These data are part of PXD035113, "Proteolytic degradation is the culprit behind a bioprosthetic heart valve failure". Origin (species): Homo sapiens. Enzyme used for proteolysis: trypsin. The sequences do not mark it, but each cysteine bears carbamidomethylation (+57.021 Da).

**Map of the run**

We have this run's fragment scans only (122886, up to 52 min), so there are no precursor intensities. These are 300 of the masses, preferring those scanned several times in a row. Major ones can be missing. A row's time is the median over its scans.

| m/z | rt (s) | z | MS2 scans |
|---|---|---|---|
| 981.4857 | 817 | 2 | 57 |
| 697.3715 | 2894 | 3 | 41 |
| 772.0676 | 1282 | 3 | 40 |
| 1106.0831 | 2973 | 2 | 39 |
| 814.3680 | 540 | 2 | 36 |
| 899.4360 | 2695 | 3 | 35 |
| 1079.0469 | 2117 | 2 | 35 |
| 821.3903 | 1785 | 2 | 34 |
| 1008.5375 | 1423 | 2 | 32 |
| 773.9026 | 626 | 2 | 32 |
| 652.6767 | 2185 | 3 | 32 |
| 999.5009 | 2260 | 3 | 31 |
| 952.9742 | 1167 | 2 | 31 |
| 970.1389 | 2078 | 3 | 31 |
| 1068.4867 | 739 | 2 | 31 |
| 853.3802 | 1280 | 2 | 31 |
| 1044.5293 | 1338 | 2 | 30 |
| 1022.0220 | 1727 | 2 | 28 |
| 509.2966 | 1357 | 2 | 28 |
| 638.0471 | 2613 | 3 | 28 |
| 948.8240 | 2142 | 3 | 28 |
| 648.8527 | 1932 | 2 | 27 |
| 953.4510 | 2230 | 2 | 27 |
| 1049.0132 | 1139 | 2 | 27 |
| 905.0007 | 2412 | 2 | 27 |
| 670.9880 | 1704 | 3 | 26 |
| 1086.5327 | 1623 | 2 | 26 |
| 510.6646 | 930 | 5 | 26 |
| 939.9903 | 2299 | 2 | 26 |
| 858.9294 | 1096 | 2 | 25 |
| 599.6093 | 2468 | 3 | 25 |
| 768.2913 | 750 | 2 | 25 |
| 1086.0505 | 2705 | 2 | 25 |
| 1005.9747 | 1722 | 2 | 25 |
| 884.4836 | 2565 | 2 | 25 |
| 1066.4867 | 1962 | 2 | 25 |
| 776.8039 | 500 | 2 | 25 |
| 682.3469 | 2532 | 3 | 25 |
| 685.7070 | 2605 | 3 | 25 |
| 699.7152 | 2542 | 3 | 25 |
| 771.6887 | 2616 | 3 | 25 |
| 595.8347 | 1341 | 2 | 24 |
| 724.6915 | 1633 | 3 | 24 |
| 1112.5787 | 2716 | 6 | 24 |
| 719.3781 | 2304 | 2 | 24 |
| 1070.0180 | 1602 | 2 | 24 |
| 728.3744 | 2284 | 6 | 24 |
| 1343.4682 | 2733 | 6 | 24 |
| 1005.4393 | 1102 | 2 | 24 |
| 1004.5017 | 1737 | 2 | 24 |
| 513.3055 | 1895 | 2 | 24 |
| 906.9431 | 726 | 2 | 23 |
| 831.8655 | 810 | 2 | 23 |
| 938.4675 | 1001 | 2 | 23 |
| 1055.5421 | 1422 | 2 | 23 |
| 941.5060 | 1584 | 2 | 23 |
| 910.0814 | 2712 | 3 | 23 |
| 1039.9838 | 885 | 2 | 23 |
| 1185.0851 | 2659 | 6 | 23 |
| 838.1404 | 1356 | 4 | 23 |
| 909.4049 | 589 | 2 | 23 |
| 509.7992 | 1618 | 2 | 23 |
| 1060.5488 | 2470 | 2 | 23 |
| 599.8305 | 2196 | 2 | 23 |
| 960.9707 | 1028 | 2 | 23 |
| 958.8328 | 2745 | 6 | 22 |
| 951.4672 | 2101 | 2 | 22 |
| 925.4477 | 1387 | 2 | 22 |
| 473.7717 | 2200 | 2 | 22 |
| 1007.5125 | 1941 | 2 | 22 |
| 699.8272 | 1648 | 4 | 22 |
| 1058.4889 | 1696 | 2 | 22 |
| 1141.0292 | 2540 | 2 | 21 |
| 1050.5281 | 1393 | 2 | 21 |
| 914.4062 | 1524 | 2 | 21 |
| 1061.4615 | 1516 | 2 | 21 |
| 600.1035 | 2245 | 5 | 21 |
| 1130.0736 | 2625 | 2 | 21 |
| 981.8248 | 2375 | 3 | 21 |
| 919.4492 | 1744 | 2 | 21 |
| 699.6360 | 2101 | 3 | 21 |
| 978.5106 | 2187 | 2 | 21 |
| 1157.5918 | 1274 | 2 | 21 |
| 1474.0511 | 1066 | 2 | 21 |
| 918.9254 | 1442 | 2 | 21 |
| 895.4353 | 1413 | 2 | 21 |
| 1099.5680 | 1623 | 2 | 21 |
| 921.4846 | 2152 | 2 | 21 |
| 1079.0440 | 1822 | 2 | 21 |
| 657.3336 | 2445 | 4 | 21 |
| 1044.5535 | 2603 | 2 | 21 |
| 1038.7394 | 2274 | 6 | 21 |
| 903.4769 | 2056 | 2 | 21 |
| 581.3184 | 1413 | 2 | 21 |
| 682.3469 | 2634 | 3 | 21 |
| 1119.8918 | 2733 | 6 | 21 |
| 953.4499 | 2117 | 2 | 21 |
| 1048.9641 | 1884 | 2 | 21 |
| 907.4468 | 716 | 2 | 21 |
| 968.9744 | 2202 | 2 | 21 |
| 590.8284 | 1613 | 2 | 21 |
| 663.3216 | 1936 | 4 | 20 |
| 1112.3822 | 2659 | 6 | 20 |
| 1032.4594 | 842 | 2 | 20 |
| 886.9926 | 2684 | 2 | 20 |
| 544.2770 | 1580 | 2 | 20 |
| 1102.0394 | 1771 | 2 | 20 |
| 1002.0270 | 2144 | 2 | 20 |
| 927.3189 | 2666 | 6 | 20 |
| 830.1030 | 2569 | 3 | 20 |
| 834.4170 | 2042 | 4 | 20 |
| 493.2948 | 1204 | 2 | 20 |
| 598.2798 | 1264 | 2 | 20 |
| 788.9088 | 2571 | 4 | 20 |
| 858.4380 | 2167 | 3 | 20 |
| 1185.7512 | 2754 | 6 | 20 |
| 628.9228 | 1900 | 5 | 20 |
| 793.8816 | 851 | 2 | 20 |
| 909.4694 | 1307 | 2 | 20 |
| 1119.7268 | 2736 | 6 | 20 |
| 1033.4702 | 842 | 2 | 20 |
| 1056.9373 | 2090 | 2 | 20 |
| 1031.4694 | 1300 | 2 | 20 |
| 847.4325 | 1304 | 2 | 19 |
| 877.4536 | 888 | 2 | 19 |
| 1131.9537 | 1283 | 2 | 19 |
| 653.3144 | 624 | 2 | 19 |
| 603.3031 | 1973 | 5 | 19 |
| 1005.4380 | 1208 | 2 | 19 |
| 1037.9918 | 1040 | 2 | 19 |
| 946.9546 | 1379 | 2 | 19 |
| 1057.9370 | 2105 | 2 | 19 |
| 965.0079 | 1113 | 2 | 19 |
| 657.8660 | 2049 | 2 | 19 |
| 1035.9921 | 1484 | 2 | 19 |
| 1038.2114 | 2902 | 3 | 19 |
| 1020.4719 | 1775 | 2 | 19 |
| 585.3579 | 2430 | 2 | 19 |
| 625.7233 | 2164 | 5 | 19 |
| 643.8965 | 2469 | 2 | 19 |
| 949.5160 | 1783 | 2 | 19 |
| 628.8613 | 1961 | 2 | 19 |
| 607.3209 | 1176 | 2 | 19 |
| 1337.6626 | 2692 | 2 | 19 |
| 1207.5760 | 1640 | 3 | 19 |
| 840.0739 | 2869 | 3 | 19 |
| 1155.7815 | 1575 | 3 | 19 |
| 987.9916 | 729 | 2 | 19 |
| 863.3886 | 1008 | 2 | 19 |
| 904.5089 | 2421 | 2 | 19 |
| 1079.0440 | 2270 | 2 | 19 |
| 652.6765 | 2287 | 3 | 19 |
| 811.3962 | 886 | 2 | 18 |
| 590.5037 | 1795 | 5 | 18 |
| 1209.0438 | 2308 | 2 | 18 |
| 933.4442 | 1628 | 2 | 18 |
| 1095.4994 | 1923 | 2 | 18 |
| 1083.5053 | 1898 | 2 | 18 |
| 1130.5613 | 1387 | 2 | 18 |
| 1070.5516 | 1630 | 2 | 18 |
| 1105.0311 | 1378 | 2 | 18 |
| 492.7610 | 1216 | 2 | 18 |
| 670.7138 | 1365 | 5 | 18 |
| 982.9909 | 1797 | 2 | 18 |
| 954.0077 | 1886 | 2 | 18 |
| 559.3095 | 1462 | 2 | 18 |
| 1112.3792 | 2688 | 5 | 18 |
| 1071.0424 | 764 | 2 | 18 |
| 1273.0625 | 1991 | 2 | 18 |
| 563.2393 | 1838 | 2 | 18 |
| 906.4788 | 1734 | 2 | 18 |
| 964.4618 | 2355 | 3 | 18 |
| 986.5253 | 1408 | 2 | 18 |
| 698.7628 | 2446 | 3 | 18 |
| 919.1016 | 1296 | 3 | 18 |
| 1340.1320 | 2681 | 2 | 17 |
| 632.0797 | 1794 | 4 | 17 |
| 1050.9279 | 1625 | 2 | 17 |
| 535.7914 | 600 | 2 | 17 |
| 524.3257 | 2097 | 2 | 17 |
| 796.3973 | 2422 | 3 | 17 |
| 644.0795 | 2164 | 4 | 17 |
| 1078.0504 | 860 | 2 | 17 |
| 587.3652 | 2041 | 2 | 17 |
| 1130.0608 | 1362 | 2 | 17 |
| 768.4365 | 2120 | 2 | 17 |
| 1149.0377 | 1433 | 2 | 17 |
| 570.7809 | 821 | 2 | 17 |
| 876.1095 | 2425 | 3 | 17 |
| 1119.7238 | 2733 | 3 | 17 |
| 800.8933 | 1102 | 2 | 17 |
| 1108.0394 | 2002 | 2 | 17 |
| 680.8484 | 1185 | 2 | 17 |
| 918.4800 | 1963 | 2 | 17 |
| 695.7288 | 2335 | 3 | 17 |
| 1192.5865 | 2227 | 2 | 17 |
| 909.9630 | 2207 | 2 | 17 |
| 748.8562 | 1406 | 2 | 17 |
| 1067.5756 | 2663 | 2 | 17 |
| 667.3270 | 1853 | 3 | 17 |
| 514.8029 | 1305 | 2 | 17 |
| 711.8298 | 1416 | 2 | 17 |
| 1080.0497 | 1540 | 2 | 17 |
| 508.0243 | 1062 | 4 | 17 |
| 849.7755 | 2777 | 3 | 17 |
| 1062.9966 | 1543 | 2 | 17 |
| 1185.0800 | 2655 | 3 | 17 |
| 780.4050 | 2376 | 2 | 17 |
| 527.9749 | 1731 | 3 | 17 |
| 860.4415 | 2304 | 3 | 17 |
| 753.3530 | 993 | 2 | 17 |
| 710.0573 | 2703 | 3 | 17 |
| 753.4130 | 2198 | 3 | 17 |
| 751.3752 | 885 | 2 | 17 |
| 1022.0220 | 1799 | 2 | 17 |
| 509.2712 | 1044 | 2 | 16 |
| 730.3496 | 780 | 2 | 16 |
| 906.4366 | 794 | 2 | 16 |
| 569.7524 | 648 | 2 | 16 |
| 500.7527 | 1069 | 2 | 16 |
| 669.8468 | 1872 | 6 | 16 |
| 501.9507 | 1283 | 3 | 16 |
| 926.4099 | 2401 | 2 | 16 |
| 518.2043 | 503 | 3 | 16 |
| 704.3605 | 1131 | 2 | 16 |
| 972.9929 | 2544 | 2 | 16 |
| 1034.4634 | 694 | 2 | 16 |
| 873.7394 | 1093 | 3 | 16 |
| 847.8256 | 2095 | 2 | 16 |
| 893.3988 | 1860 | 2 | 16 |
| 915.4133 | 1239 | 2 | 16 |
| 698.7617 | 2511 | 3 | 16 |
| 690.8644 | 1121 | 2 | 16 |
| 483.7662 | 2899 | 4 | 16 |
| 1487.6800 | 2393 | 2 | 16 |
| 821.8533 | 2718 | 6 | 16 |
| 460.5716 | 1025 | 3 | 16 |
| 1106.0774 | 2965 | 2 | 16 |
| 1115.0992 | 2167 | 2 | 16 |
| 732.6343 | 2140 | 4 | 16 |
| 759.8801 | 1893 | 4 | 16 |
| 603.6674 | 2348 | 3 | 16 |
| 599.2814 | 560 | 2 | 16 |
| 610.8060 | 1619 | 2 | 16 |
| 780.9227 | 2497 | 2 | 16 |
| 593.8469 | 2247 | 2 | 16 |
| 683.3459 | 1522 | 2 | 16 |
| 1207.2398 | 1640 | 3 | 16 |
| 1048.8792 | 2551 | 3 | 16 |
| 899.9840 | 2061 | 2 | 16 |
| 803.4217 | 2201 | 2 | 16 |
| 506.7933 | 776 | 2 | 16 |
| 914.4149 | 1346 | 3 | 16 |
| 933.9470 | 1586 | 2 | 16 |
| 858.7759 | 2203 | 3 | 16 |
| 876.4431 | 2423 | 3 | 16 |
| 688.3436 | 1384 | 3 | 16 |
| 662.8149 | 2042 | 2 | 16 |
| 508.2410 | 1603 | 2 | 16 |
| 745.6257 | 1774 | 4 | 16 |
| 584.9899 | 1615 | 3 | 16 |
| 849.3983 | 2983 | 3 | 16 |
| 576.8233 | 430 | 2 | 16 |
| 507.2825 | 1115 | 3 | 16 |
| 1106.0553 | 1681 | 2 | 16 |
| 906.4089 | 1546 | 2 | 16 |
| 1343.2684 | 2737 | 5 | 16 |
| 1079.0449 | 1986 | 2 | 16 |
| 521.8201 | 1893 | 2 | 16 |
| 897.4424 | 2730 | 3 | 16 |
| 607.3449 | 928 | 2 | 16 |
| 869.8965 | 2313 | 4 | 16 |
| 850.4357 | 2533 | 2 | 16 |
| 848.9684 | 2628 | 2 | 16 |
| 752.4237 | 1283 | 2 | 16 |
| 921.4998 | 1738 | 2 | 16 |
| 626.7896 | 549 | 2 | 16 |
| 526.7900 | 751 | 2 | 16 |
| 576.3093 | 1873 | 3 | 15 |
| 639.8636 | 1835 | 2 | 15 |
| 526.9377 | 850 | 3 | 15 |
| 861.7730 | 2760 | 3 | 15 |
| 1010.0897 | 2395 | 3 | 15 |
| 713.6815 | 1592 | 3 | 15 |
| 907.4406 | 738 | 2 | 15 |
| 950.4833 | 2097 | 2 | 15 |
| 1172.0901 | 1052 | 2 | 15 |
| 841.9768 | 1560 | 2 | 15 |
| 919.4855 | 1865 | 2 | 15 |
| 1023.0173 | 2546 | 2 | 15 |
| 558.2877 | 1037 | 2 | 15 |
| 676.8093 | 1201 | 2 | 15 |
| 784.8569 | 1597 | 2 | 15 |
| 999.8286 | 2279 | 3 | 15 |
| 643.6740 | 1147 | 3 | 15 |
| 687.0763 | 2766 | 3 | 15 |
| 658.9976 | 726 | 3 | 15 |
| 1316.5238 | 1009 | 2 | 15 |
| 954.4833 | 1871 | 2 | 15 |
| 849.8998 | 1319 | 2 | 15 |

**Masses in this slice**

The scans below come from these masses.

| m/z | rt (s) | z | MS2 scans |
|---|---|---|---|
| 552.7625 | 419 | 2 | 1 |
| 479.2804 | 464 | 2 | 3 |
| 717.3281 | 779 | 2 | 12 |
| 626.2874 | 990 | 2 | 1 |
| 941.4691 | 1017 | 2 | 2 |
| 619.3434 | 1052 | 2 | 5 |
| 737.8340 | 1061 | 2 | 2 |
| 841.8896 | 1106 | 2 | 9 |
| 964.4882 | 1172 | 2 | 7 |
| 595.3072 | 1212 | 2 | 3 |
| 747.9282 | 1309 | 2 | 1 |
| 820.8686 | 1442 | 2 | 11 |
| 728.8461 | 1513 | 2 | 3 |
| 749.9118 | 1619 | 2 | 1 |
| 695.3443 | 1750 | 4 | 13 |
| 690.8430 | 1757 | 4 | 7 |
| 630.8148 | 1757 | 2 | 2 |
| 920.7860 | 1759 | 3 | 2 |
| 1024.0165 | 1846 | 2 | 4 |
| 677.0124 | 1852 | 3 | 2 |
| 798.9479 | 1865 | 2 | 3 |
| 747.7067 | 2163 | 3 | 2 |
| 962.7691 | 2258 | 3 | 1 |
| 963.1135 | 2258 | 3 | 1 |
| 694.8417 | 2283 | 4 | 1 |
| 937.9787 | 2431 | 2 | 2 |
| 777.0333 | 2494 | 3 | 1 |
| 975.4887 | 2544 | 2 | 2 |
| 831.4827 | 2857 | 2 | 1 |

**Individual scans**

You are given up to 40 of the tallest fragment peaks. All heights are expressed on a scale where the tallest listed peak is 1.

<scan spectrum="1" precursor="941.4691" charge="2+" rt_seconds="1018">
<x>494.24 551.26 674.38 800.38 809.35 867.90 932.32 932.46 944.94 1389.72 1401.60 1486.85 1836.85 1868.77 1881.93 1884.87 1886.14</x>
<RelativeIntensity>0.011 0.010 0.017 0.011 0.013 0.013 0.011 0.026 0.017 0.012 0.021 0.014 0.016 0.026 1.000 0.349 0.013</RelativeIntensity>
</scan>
Assignments: 674.38 is y6; 494.24 is b4; 551.26 is b5 +G; 932.46 is parent-H2O²⁺; 1881.93 is parent
Suggested sequence: HEQVGGPSLTSDLQAQSK
Conf.: 0.60

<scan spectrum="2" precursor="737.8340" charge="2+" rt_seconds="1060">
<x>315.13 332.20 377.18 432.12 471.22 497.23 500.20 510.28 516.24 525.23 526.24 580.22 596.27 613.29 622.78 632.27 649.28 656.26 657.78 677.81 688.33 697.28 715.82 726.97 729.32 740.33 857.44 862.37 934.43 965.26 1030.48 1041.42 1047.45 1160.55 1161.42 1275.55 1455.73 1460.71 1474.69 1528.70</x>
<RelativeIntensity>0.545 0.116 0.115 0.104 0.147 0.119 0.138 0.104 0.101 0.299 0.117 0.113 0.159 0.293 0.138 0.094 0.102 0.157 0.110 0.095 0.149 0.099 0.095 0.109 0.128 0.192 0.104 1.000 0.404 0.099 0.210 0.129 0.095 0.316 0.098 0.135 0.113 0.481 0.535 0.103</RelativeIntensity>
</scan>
Assignments: 377.18 is y3 +DSR; 862.37 is y7; 1047.45 is y9 +NA; 1160.55 is y10 +L; 1275.55 is y11 +D; 315.13 is b3 +AQD; 613.29 is b6 +LNA; 525.23 is b5-NH3; 596.27 is b6-NH3; 729.32 is parent-NH3²⁺
Suggested sequence: AQDLNAPSDWDSR
Conf.: 0.85

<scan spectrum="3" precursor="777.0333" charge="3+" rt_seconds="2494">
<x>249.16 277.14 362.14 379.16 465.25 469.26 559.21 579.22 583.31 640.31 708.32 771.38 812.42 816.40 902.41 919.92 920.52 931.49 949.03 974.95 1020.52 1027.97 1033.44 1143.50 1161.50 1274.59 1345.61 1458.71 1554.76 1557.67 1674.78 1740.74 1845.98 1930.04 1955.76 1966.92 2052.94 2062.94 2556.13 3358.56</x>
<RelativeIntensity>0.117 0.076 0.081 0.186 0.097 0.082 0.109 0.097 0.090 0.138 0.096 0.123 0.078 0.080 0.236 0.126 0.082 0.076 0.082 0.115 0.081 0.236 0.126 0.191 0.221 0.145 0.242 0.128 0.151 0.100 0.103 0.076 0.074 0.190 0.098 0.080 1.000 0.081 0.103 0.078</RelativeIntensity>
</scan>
Assignments: 640.31 is y5; 771.38 is y6 +M; 902.41 is y7 +M; 1033.44 is y8 +M; 1161.50 is y9 +Q; 1274.59 is y10 +I; 1345.61 is y11 +A; 1458.71 is y12 +I; 1674.78 is y14 +SE; 2052.94 is y17 +SQY; 974.95 is y16-NH3²⁺; 249.16 is a2
Suggested sequence: YISQYSEIAIQMMMHMQPK
Conf.: 0.99

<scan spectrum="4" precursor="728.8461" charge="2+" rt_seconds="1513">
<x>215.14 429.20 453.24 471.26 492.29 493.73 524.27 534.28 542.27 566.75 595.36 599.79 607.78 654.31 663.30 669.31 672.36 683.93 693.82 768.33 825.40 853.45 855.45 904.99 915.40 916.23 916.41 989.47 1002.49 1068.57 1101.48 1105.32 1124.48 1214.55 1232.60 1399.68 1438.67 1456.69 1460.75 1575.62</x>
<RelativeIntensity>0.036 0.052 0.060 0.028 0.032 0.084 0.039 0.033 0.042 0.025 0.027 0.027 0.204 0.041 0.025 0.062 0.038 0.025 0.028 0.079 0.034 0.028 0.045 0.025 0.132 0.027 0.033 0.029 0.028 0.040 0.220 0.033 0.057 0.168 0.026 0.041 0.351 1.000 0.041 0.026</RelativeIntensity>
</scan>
Assignments: 768.33 is y6; 915.40 is y7 +F; 493.73 is y8²⁺ +A; 1101.48 is y9 +D; 1214.55 is y10 +L; 607.78 is y10²⁺; 542.27 is b5; 453.24 is b4-H2O; 524.27 is b5-H2O; 215.14 is a2
Suggested sequence: EILDAFDKMCSK
Conf.: 0.90

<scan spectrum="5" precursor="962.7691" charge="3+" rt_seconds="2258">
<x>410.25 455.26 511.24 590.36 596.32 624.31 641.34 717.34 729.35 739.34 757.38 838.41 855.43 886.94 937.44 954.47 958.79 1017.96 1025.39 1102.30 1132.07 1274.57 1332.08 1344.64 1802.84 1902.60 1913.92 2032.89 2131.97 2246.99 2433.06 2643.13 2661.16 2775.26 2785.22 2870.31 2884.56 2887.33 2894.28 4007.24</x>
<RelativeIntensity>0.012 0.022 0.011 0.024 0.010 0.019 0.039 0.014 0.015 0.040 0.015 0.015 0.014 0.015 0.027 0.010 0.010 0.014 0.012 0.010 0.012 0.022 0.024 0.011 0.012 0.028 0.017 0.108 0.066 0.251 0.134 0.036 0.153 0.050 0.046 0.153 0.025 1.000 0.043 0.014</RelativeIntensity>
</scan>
Assignments: -
Suggested sequence: unassigned

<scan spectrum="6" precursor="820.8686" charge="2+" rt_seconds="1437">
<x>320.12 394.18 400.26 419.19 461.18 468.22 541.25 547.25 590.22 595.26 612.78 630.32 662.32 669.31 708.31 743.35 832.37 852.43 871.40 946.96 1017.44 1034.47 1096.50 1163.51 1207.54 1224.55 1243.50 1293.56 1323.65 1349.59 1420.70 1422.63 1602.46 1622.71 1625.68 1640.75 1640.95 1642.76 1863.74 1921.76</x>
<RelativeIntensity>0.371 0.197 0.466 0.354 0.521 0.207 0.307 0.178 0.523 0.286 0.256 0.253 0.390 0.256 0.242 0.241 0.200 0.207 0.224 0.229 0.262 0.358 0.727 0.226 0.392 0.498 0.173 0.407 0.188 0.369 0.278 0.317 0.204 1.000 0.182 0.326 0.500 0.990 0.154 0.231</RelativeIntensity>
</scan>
Assignments: 468.22 is y4; 743.35 is y6 +FQ; 871.40 is y7 +Q; 1034.47 is y8 +Y; 1163.51 is y9 +E; 1349.59 is y10 +W; 1017.44 is y8-NH3; 461.18 is b3-NH3; 590.22 is b4-NH3; 394.18 is int QHQ; 541.25 is int QFQH
Suggested sequence: QYWEYQFQHQPS
Conf.: 0.90

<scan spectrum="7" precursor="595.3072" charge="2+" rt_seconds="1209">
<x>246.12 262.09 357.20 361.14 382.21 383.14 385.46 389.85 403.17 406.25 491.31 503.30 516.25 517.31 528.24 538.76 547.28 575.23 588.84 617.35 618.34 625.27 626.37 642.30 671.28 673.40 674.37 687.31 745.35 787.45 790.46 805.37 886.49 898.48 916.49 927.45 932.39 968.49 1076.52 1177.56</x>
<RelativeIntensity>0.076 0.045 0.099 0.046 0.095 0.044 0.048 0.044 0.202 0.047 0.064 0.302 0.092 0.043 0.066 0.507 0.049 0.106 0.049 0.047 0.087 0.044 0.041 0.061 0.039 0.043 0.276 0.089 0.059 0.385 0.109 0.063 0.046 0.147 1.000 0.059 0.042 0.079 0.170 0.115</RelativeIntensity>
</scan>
Assignments: 406.25 is y3 +MKK; 503.30 is y4 +P; 617.35 is y5 +N; 674.37 is y6 +G; 787.45 is y7 +L; 916.49 is y8 +E; 1076.52 is y9 +C; 538.76 is y9²⁺; 403.17 is b3 +LCE; 516.25 is b4 +L; 687.31 is b6 +GN; 898.48 is y8-H2O; 246.12 is a2; 357.20 is int PMK; 382.21 is int LGNP
Suggested sequence: LCELGNPMKK
Conf.: 0.99

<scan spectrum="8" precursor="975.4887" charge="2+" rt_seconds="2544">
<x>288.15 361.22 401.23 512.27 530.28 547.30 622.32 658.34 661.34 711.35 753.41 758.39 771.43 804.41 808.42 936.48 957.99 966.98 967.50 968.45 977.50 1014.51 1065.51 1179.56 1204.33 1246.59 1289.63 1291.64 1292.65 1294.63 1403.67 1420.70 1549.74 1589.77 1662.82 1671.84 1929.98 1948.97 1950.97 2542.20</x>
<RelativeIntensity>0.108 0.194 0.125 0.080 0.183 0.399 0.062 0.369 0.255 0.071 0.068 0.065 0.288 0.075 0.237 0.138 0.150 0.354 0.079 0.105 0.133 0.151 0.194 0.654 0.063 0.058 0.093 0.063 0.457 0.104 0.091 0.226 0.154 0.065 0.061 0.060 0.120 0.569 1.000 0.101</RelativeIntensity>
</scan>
Assignments: 361.22 is y3 +VSR; 547.30 is y4 +W; 661.34 is y5 +N; 808.42 is y6 +F; 936.48 is y7 +Q; 1065.51 is y8 +E; 1179.56 is y9 +N; 1292.65 is y10 +L; 1420.70 is y11 +Q; 1549.74 is y12 +E; 1662.82 is y13 +L; 288.15 is b3 +SSL; 401.23 is b4 +L; 530.28 is b5 +E; 658.34 is b6 +Q; 771.43 is b7 +L; 1014.51 is b9 +NE; 1289.63 is b11 +QF; 1403.67 is b12 +N; 1589.77 is b13 +W; 512.27 is b5-H2O; 753.41 is b7-H2O; 966.98 is parent-NH3²⁺
Suggested sequence: SSLLEQLNEQFNWVSR
Conf.: 0.99

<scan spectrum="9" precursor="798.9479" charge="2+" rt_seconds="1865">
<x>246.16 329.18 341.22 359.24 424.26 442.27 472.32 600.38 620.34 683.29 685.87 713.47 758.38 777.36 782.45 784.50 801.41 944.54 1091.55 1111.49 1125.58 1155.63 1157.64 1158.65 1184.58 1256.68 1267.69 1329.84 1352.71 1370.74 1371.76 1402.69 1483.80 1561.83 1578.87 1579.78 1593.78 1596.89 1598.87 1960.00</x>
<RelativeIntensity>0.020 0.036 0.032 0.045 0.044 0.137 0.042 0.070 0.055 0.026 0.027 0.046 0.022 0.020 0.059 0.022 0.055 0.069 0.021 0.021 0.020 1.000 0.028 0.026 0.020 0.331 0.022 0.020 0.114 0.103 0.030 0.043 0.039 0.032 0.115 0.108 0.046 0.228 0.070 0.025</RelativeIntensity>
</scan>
Assignments: 359.24 is y3 +VAR[Methyl]; 472.32 is y4 +I; 600.38 is y5 +Q; 713.47 is y6 +L; 784.50 is y7 +A; 944.54 is y8 +C; 1155.63 is y10 +PN; 1256.68 is y11 +T; 1370.74 is y12 +N; 685.87 is y12²⁺; 1483.80 is y13 +L; 341.22 is b3 +ILN; 442.27 is b4 +T; 1125.58 is b10; 620.34 is y11-NH3²⁺; 1352.71 is y12-H2O; 424.26 is b4-H2O; 1596.89 is parent; 329.18 is int LNT
Suggested sequence: ILNTPNCALQIVAR[Methyl]
Conf.: 0.70

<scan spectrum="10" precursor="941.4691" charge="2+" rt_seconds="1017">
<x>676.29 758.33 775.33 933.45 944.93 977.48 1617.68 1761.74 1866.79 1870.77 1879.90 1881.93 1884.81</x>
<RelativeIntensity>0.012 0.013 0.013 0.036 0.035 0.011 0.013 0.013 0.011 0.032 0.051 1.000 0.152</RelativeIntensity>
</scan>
Assignments: 977.48 is y9; 775.33 is b8-NH3; 1881.93 is parent
Suggested sequence: HEQVGGPSLTSDLQAQSK
Conf.: 0.55

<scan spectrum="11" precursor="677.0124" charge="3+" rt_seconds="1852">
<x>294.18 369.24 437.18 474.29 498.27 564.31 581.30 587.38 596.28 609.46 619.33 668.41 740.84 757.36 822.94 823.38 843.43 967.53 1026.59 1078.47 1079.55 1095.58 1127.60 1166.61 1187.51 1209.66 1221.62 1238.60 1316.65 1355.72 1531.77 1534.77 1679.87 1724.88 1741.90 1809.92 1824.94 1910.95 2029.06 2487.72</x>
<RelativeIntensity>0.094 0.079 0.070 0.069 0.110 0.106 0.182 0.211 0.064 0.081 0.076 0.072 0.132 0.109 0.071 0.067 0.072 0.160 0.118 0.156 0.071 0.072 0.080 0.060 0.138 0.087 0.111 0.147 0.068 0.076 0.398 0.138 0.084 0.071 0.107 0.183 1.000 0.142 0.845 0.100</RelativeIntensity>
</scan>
Assignments: 474.29 is y4; 587.38 is y5 +L; 967.53 is y8 +ENH; 1095.58 is y9 +Q; 1166.61 is y10 +A; 619.33 is y11²⁺ +A; 1531.77 is y13 +YM; 1741.90 is y15 +PL; 581.30 is y15³⁺; 1824.94 is y16 +T[Dehydrated]; 498.27 is b5; 1724.88 is y15-NH3; 294.18 is int T[Dehydrated]PL; 437.18 is int YMAA
Suggested sequence: GFT[Dehydrated]PLYMAAQENHLEVVK
Conf.: 0.85

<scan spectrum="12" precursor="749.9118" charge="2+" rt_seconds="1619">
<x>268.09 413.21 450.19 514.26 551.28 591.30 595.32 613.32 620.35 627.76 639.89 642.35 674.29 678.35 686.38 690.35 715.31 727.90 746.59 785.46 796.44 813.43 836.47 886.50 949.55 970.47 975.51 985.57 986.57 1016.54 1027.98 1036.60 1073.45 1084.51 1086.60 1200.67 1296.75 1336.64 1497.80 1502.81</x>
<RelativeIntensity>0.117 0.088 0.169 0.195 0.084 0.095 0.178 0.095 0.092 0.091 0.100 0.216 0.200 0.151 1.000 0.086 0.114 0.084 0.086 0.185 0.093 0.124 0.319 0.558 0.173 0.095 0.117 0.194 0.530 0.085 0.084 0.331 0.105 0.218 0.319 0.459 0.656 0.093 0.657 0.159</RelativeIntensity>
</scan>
Assignments: 686.38 is y6; 785.46 is y7 +V; 886.50 is y8 +T; 985.57 is y9 +V; 1086.60 is y10 +T; 1296.75 is y12 +PI; 413.21 is b4; 514.26 is b5 +T; 613.32 is b6 +V; 813.43 is b8 +TV; 639.89 is y12-H2O²⁺; 595.32 is b6-H2O
Suggested sequence: SDPITVTVPVEVSR
Conf.: 0.90

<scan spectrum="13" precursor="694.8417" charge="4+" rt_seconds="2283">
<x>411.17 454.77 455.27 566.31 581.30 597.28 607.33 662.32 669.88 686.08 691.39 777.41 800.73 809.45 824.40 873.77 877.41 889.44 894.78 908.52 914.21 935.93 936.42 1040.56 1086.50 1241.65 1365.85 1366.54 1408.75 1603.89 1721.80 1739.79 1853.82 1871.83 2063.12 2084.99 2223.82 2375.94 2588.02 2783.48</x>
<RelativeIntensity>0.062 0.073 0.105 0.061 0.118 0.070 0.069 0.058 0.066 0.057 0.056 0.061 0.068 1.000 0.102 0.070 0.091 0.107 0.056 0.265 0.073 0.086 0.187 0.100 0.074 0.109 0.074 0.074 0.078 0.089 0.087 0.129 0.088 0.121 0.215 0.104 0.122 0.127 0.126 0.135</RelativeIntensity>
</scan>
Assignments: 1721.80 is y14; 809.45 is b7; 908.52 is b8 +V; 454.77 is b8²⁺; 877.41 is b22³⁺
Suggested sequence: LVRPEVDVM[Oxidation]CTAFHDNEET[Dehydrated]FLKK
Conf.: 0.10
Alternative assignments: LVRPEVDVM[Oxidation]CT[Dehydrated]AFHDNEETFLKK 0.10; LVRPEVDVM[Oxidation]CTAFHD[Dehydrated]NEETFLKK 0.05; LVRPEVDVM[Oxidation]CTAFHDNEE[Dehydrated]TFLKK 0.05
Too few site-determining ions to place the modification firmly.

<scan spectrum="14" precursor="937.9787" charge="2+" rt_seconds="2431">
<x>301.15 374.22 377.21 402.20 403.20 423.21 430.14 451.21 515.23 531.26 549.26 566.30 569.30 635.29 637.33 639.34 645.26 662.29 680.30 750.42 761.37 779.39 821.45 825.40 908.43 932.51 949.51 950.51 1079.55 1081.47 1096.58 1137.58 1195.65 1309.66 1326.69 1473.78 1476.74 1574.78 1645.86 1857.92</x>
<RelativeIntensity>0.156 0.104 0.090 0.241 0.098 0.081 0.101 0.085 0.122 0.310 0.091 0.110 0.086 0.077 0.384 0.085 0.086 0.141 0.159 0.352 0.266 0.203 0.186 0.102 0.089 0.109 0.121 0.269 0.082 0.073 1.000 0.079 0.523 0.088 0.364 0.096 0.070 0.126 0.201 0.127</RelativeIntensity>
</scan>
Assignments: 566.30 is y4; 637.33 is y5 +A; 750.42 is y6 +L; 821.45 is y7 +A; 949.51 is y8 +Q; 1096.58 is y9 +F; 1195.65 is y10 +V; 1326.69 is y11 +M; 1473.78 is y12 +F; 1574.78 is y13 +T; 1645.86 is y14 +A; 301.15 is b3 +TQA; 402.20 is b4 +T; 549.26 is b5 +F; 680.30 is b6 +M; 779.39 is b7 +V; 1309.66 is b12; 1079.55 is y9-NH3; 531.26 is b5-H2O; 662.29 is b6-H2O; 761.37 is b7-H2O; 908.43 is b8-H2O
Suggested sequence: TQATFMVFQALAQYQK
Conf.: 0.99

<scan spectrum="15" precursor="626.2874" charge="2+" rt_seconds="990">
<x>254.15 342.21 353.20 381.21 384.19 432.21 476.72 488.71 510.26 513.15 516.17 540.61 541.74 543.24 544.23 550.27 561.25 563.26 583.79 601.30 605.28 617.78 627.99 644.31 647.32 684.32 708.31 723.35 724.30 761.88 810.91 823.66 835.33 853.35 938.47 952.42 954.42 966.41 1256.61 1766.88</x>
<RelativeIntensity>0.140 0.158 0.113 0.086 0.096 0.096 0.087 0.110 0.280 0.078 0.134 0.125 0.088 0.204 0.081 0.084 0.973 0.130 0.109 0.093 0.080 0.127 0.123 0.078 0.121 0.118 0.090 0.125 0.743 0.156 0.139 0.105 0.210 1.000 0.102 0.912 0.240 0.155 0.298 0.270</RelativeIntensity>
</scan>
Assignments: 561.25 is y4; 724.30 is y5 +Y; 853.35 is y6 +E; 952.42 is y7 +V; 476.72 is y7²⁺; 543.24 is y4-H2O; 544.23 is y4-NH3; 835.33 is y6-H2O; 381.21 is b4-H2O; 510.26 is b5-H2O; 617.78 is parent-NH3²⁺; 342.21 is int IVE
Suggested sequence: EGIVEYPRCE
Conf.: 0.90

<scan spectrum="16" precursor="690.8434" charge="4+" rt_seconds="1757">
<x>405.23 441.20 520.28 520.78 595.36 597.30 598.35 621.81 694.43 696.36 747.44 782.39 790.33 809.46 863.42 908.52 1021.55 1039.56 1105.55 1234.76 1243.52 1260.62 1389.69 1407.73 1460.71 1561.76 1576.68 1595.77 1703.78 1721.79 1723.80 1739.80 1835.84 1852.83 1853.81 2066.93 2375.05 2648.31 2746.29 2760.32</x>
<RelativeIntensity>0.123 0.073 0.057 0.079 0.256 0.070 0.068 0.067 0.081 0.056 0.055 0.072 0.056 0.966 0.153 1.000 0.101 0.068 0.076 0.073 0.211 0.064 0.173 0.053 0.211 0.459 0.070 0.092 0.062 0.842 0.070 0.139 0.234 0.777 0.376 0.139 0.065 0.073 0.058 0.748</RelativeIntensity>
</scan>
Assignments: 747.44 is y6; 1105.55 is y9 +DNE; 621.81 is y10²⁺ +H; 1389.69 is y11 +F; 1460.71 is y12 +A; 1561.76 is y13 +T; 1721.79 is y14 +C; 1852.83 is y15 +M; 2066.93 is y17 +DV; 595.36 is b5; 694.43 is b6 +V; 809.46 is b7 +D; 405.23 is b7²⁺; 908.52 is b8 +V; 1039.56 is b9 +M; 520.28 is b9²⁺; 1703.78 is y14-H2O; 2375.05 is y20-NH3; 1021.55 is b9-H2O; 441.20 is int PEVD
Suggested sequence: LVRPEVDVMCTAFHDNEET[Dehydrated]FLKK
Conf.: 0.45
Alternative assignments: LVRPEVDVMCTAFHDNEE[Dehydrated]TFLKK 0.20; LVRPEVDVMCTAFHD[Dehydrated]NEETFLKK 0.10; LVRPEVDVMCTAFHDNE[Dehydrated]ETFLKK 0.10
Too few site-determining ions to place the modification firmly.

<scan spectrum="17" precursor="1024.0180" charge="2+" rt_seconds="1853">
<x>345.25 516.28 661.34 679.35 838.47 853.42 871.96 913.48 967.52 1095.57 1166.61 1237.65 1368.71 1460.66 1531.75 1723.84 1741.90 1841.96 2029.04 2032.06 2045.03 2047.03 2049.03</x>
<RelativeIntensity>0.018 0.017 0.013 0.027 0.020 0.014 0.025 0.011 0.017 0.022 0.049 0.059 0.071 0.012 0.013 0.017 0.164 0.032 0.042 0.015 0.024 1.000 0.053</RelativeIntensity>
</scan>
Against scan 11, this peptide measures about 18.01 Da heavier. Shared peaks include that scan's y8, y9, y10, y13 and y15. Moved by the same mass: that scan's b5 to 516.28.
Assignments: 345.25 is y3 +VVK; 838.47 is y7; 967.52 is y8 +E; 1095.57 is y9 +Q; 1166.61 is y10 +A; 1237.65 is y11 +A; 1368.71 is y12 +M; 1531.75 is y13 +Y; 1741.90 is y15 +PL; 516.28 is b5; 679.35 is b6 +Y; 1460.66 is b13; 913.48 is y16-NH3²⁺; 661.34 is b6-H2O; 2047.03 is parent
Suggested sequence: GFTPLYMAAQENHLEVVK
Conf.: 0.99

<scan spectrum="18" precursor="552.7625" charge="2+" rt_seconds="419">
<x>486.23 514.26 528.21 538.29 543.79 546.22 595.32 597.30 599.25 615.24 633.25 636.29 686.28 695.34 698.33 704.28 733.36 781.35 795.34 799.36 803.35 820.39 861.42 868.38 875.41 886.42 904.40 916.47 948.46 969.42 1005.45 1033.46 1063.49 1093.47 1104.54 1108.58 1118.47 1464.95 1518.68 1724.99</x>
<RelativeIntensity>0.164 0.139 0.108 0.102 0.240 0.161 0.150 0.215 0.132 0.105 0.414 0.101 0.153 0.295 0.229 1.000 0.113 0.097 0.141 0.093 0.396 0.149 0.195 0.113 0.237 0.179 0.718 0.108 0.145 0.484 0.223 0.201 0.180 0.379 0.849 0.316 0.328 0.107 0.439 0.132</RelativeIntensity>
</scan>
Assignments: 546.22 is y5; 633.25 is y6 +S; 704.28 is y7 +A; 803.35 is y8 +V; 904.40 is y9 +T; 1005.45 is y10 +T; 528.21 is y5-H2O; 615.24 is y6-H2O; 686.28 is y7-H2O
Suggested sequence: VTTVASHTSDS
Conf.: 0.99

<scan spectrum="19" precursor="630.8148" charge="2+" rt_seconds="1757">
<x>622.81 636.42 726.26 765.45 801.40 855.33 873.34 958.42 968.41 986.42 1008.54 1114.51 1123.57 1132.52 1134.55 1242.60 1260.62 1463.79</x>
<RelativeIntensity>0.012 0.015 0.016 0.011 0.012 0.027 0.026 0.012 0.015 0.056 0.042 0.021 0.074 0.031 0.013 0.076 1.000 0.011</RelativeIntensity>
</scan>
Assignments: 636.42 is y5; 765.45 is y6 +E; 1008.54 is y8 +NE; 1123.57 is y9 +D; 726.26 is b6; 873.34 is b7 +F; 986.42 is b8 +L; 1114.51 is b9 +K; 855.33 is b7-H2O; 968.41 is b8-H2O; 1260.62 is parent
Suggested sequence: HDNEETFLKK
Conf.: 0.99

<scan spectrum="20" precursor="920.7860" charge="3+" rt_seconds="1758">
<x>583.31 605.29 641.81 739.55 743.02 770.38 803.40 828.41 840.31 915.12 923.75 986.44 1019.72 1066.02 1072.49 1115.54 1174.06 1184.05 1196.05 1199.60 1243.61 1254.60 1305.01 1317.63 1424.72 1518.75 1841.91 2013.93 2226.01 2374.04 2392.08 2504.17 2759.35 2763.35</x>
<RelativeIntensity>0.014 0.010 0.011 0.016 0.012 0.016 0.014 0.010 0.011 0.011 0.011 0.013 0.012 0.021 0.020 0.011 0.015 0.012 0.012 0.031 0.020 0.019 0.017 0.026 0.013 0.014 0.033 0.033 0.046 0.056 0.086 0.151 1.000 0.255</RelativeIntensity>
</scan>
Assignments: -
Suggested sequence: unknown

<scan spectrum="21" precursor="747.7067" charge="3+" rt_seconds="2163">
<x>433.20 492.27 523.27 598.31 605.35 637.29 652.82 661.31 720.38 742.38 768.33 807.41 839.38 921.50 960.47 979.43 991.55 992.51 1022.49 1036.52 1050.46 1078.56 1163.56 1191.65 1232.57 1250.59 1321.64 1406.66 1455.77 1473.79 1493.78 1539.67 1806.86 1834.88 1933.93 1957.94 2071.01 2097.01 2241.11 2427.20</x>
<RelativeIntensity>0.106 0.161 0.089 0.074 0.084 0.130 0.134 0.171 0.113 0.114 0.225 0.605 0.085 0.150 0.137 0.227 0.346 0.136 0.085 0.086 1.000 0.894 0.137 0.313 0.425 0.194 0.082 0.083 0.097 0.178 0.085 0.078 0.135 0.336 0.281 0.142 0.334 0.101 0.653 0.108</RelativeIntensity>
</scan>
Assignments: 492.27 is y4; 605.35 is y5 +L; 720.38 is y6 +D; 807.41 is y7 +S; 991.55 is y9 +AL; 1078.56 is y10 +S; 1191.65 is y11 +L; 1473.79 is y14 +PNA; 1834.88 is y17 +DDM; 1933.93 is y18 +V; 2071.01 is y19 +H; 637.29 is b6; 768.33 is b7 +M; 433.20 is b8²⁺ +P; 979.43 is b9 +N; 1050.46 is b10 +A; 1163.56 is b11 +L; 1250.59 is b12 +S; 1321.64 is b13 +A; 661.31 is b13²⁺; 1957.94 is b19; 1455.77 is y14-H2O; 1232.57 is b12-H2O; 2241.11 is parent
Suggested sequence: VAHVDDMPNALSALSDLHAHK
Conf.: 0.99

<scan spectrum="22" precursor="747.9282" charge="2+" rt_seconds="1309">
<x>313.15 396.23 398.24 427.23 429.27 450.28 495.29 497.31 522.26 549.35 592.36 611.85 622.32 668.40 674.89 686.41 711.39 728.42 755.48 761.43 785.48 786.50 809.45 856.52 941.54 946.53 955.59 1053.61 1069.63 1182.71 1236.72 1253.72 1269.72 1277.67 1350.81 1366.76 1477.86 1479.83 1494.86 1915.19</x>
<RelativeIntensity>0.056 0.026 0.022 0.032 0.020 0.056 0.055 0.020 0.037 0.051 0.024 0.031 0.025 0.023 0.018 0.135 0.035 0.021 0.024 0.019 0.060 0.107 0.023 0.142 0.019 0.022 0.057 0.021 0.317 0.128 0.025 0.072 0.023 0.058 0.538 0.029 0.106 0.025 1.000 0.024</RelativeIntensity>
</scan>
Assignments: 450.28 is y3 +FRK; 549.35 is y4 +V; 686.41 is y5 +H; 785.48 is y6 +V; 856.52 is y7 +A; 955.59 is y8 +V; 1069.63 is y9 +N; 1182.71 is y10 +I; 1350.81 is y12 +PA; 313.15 is b4; 809.45 is b9; 946.53 is b10 +H; 1236.72 is y11-NH3; 522.26 is b6-H2O; 622.32 is b7-NH3; 1494.86 is parent; 396.23 is int PAIN; 398.24 is int AINV; 495.29 is int PAINV
Suggested sequence: GSPAINVAVHVFRK
Conf.: 0.99

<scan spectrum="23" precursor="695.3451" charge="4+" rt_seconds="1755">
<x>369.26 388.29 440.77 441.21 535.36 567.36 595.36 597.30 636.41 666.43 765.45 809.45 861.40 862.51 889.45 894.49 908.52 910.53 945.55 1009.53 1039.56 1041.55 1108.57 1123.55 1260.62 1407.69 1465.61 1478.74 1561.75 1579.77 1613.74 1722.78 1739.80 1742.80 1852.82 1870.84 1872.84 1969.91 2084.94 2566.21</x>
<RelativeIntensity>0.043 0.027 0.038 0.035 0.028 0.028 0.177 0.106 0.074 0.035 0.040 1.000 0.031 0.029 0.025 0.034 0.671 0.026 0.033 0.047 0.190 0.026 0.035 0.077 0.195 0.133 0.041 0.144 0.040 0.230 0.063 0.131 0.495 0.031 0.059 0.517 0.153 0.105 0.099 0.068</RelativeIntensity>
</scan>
Compared with scan 19, this peptide measures about 1517.74 Da heavier. The peaks in common include that scan's y5, y6 and y9.
Assignments: 388.29 is y3 +LKK; 535.36 is y4 +F; 636.41 is y5 +T; 765.45 is y6 +E; 894.49 is y7 +E; 1123.55 is y9 +DN; 1260.62 is y10 +H; 1407.69 is y11 +F; 1478.74 is y12 +A; 1579.77 is y13 +T; 1739.80 is y14 +C; 1870.84 is y15 +M; 1969.91 is y16 +V; 2084.94 is y17 +D; 2566.21 is y21; 369.26 is b3 +LVR; 595.36 is b5 +PE; 809.45 is b7 +VD; 908.52 is b8 +V; 1039.56 is b9 +M; 1561.75 is y13-H2O; 1722.78 is y14-NH3; 861.40 is y14-H2O²⁺; 1852.82 is y15-H2O; 567.36 is a5
Suggested sequence: LVRPEVDVMCTAFHDNEETFLKK
Conf.: 0.99

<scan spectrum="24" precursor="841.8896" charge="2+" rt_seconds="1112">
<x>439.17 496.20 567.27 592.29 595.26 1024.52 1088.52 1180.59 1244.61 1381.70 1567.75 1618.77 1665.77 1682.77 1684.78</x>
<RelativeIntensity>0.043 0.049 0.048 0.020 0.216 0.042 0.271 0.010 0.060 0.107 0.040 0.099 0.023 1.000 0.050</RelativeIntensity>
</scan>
Assignments: 592.29 is y6; 1088.52 is y11; 1244.61 is y13 +GV; 1567.75 is y15 +WH; 439.17 is b3 +DWH; 496.20 is b4 +G; 595.26 is b5 +V; 1024.52 is y11-CH4SO; 567.27 is a5; 1682.77 is parent
Suggested sequence: DWHGVPGQVDAAM[Oxidation]AGR
Conf.: 0.90

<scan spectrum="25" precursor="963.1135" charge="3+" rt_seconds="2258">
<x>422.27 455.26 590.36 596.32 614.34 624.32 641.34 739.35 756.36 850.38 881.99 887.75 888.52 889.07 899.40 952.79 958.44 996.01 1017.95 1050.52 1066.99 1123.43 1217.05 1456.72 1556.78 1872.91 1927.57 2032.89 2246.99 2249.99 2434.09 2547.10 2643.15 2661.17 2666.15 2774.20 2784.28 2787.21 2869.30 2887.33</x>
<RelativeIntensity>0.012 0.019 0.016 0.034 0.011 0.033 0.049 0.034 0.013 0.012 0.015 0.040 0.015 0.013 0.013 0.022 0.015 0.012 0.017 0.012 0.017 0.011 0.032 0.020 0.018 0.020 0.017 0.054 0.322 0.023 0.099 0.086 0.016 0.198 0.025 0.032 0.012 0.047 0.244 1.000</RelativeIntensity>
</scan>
Assignments: 422.27 is y3 +KFK; 590.36 is y5 +PA; 1050.52 is y9; 1456.72 is y13; 2032.89 is y18; 2246.99 is y20 +DV; 1217.05 is y21²⁺ +W; 2547.10 is y22 +N; 2661.17 is y23 +N; 2774.20 is y24 +L; 455.26 is b4; 641.34 is b5 +W; 756.36 is b6 +D; 2643.15 is y23-H2O; 624.32 is b5-NH3; 739.35 is b6-NH3; 2887.33 is parent
Suggested sequence: LLNNWDVCADMVGTFTDTEDPAKFK
Conf.: 0.90

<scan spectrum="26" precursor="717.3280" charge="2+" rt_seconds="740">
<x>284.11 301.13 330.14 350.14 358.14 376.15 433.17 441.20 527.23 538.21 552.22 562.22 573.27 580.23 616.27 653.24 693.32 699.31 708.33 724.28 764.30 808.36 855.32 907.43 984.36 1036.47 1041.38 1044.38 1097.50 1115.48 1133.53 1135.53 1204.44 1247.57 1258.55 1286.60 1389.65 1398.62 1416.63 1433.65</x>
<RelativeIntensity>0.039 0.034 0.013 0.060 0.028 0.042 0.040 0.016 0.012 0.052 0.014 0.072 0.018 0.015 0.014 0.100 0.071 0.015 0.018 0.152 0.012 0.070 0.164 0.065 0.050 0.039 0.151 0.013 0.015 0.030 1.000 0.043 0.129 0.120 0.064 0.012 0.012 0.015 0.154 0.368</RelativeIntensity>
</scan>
Assignments: 808.36 is y6; 907.43 is y7 +V; 1036.47 is y8 +E; 1133.53 is y9 +P; 1247.57 is y10 +N; 301.13 is b2 +WN; 527.23 is b4 +PE; 284.11 is b2-NH3; 708.33 is parent-H2O²⁺; 1433.65 is parent; 441.20 is int PEVD
Suggested sequence: WNPEVDCTEKR
Conf.: 0.99
Likely co-fragmented peptide: ETYGEMADCCAK, 2+, precursor 717.77. Ions: 538.21 is y4; 580.23 is b5; 653.24 is y5; 724.28 is y6; 855.32 is y7; 984.36 is y8; 1041.38 is y9; 1204.44 is y10

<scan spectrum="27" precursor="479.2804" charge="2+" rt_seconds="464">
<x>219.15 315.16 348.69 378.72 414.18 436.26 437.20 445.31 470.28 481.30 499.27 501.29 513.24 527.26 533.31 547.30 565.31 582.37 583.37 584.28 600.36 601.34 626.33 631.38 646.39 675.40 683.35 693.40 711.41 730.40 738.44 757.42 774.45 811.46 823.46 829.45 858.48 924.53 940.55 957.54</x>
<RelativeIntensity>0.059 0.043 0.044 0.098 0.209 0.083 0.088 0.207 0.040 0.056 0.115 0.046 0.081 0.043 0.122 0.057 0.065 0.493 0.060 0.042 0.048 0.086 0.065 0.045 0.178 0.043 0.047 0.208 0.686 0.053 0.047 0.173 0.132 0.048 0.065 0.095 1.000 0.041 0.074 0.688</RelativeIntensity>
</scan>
Assignments: 445.31 is y4; 582.37 is y5 +H; 711.41 is y6 +E; 858.48 is y7 +F; 513.24 is b4; 626.33 is b5 +I; 683.35 is b6 +G; 811.46 is b7 +K; 693.40 is y6-H2O; 219.15 is a2; 470.28 is parent-H2O²⁺; 414.18 is int FEH; 436.26 is int HIGK; 527.26 is int FEHI
Suggested sequence: VFEHIGKK
Conf.: 0.99

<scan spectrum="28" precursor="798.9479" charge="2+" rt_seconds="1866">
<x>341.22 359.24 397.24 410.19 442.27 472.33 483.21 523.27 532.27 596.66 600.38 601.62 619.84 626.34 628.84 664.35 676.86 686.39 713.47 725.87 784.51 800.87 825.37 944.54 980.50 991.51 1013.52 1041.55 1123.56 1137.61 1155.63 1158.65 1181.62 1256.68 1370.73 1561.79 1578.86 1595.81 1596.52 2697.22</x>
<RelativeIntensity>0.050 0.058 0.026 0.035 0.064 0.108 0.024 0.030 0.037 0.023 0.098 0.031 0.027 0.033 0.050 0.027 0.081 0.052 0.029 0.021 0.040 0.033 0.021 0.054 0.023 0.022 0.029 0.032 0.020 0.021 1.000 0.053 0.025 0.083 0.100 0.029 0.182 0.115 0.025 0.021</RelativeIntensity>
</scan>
Assignments: 359.24 is y3 +VAR[Methyl]; 472.33 is y4 +I; 600.38 is y5 +Q; 713.47 is y6 +L; 784.51 is y7 +A; 944.54 is y8 +C; 1155.63 is y10 +PN; 1256.68 is y11 +T; 628.84 is y11²⁺; 1370.73 is y12 +N; 341.22 is b3 +ILN; 442.27 is b4 +T; 1041.55 is y9-NH3; 619.84 is y11-H2O²⁺; 676.86 is y12-H2O²⁺
Suggested sequence: ILNTPNCALQIVAR[Methyl]
Conf.: 0.85

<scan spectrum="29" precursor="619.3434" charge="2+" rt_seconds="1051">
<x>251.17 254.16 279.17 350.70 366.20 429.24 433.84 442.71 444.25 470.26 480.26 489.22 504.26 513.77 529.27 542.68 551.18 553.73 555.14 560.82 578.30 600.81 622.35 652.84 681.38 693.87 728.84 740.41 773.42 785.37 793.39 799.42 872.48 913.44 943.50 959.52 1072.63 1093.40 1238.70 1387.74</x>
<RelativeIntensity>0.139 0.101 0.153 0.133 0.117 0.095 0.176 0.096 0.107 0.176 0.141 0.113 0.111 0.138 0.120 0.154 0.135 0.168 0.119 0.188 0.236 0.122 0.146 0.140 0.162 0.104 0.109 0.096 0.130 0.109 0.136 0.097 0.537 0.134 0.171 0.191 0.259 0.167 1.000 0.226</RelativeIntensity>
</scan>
Assignments: 279.17 is y2 +FL; 366.20 is y3 +S; 872.48 is b8; 959.52 is b9 +S; 480.26 is b9²⁺
Suggested sequence: NSSIQLKTSFL
Conf.: 0.60

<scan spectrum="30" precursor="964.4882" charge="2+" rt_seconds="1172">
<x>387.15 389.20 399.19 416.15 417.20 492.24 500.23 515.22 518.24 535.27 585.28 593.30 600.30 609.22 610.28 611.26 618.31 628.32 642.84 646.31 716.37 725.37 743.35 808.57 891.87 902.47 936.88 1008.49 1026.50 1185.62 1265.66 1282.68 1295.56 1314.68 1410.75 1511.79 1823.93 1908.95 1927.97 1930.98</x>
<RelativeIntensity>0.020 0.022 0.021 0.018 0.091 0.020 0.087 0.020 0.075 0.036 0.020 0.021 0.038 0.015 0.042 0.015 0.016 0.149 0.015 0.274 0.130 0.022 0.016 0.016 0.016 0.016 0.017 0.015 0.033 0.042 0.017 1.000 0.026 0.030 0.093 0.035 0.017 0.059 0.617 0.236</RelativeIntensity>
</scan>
Assignments: -
Suggested sequence: no confident match

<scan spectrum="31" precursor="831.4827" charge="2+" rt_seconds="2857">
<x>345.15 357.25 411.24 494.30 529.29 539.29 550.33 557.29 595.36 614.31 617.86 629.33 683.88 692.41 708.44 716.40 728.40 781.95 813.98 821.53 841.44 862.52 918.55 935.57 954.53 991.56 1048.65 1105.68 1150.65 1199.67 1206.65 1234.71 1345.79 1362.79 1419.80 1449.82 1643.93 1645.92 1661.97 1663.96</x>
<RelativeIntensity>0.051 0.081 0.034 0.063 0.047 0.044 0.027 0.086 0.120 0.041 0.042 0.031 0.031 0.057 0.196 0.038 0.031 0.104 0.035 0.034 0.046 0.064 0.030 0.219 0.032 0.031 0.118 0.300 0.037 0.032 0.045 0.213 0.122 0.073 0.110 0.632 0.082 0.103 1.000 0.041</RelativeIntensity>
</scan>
Assignments: 357.25 is y3 +LPK; 494.30 is y4 +H; 595.36 is y5 +T; 708.44 is y6 +L; 821.53 is y7 +I; 935.57 is y8 +N; 1048.65 is y9 +I; 1105.68 is y10 +G; 1234.71 is y11 +E; 617.86 is y11²⁺; 1362.79 is y12 +Q; 1449.82 is y13 +S; 781.95 is y14²⁺ +L; 557.29 is b5; 614.31 is b6 +G; 841.44 is b8 +IN; 954.53 is b9 +I; 918.55 is y8-NH3; 716.40 is y13-H2O²⁺; 539.29 is b5-H2O; 1150.65 is b11-H2O; 1661.97 is parent
Suggested sequence: VLSQEGINILTHLPK
Conf.: 0.99

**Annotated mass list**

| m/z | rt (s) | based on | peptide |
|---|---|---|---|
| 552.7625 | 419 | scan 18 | VTTVASHTSDS |
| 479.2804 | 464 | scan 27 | VFEHIGKK |
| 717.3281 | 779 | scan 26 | WNPEVDCTEKR |
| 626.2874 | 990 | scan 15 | EGIVEYPRCE |
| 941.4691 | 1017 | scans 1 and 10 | HEQVGGPSLTSDLQAQSK (uncertain) |
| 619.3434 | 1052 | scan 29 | NSSIQLKTSFL (uncertain) |
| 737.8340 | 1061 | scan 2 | AQDLNAPSDWDSR |
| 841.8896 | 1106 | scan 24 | DWHGVPGQVDAAM[Oxidation]AGR |
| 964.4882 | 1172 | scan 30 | no label |
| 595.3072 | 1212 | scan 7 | LCELGNPMKK |
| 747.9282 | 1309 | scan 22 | GSPAINVAVHVFRK |
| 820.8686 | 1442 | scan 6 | QYWEYQFQHQPS |
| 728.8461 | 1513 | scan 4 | EILDAFDKMCSK |
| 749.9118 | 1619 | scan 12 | SDPITVTVPVEVSR |
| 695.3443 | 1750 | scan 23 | LVRPEVDVMCTAFHDNEETFLKK |
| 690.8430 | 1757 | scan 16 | LVRPEVDVMCTAFHDNEET[Dehydrated]FLKK (site uncertain) |
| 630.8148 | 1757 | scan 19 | HDNEETFLKK |
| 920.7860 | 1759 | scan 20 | no label |
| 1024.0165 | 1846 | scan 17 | GFTPLYMAAQENHLEVVK |
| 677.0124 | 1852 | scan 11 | GFT[Dehydrated]PLYMAAQENHLEVVK |
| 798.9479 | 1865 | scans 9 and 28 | ILNTPNCALQIVAR[Methyl] |
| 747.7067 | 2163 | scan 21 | VAHVDDMPNALSALSDLHAHK |
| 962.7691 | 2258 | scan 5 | no label |
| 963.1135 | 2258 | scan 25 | LLNNWDVCADMVGTFTDTEDPAKFK |
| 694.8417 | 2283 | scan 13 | LVRPEVDVM[Oxidation]CTAFHDNEET[Dehydrated]FLKK (only a guess) |
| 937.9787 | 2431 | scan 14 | TQATFMVFQALAQYQK |
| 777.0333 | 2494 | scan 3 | YISQYSEIAIQMMMHMQPK |
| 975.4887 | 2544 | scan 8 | SSLLEQLNEQFNWVSR |
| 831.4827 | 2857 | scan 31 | VLSQEGINILTHLPK |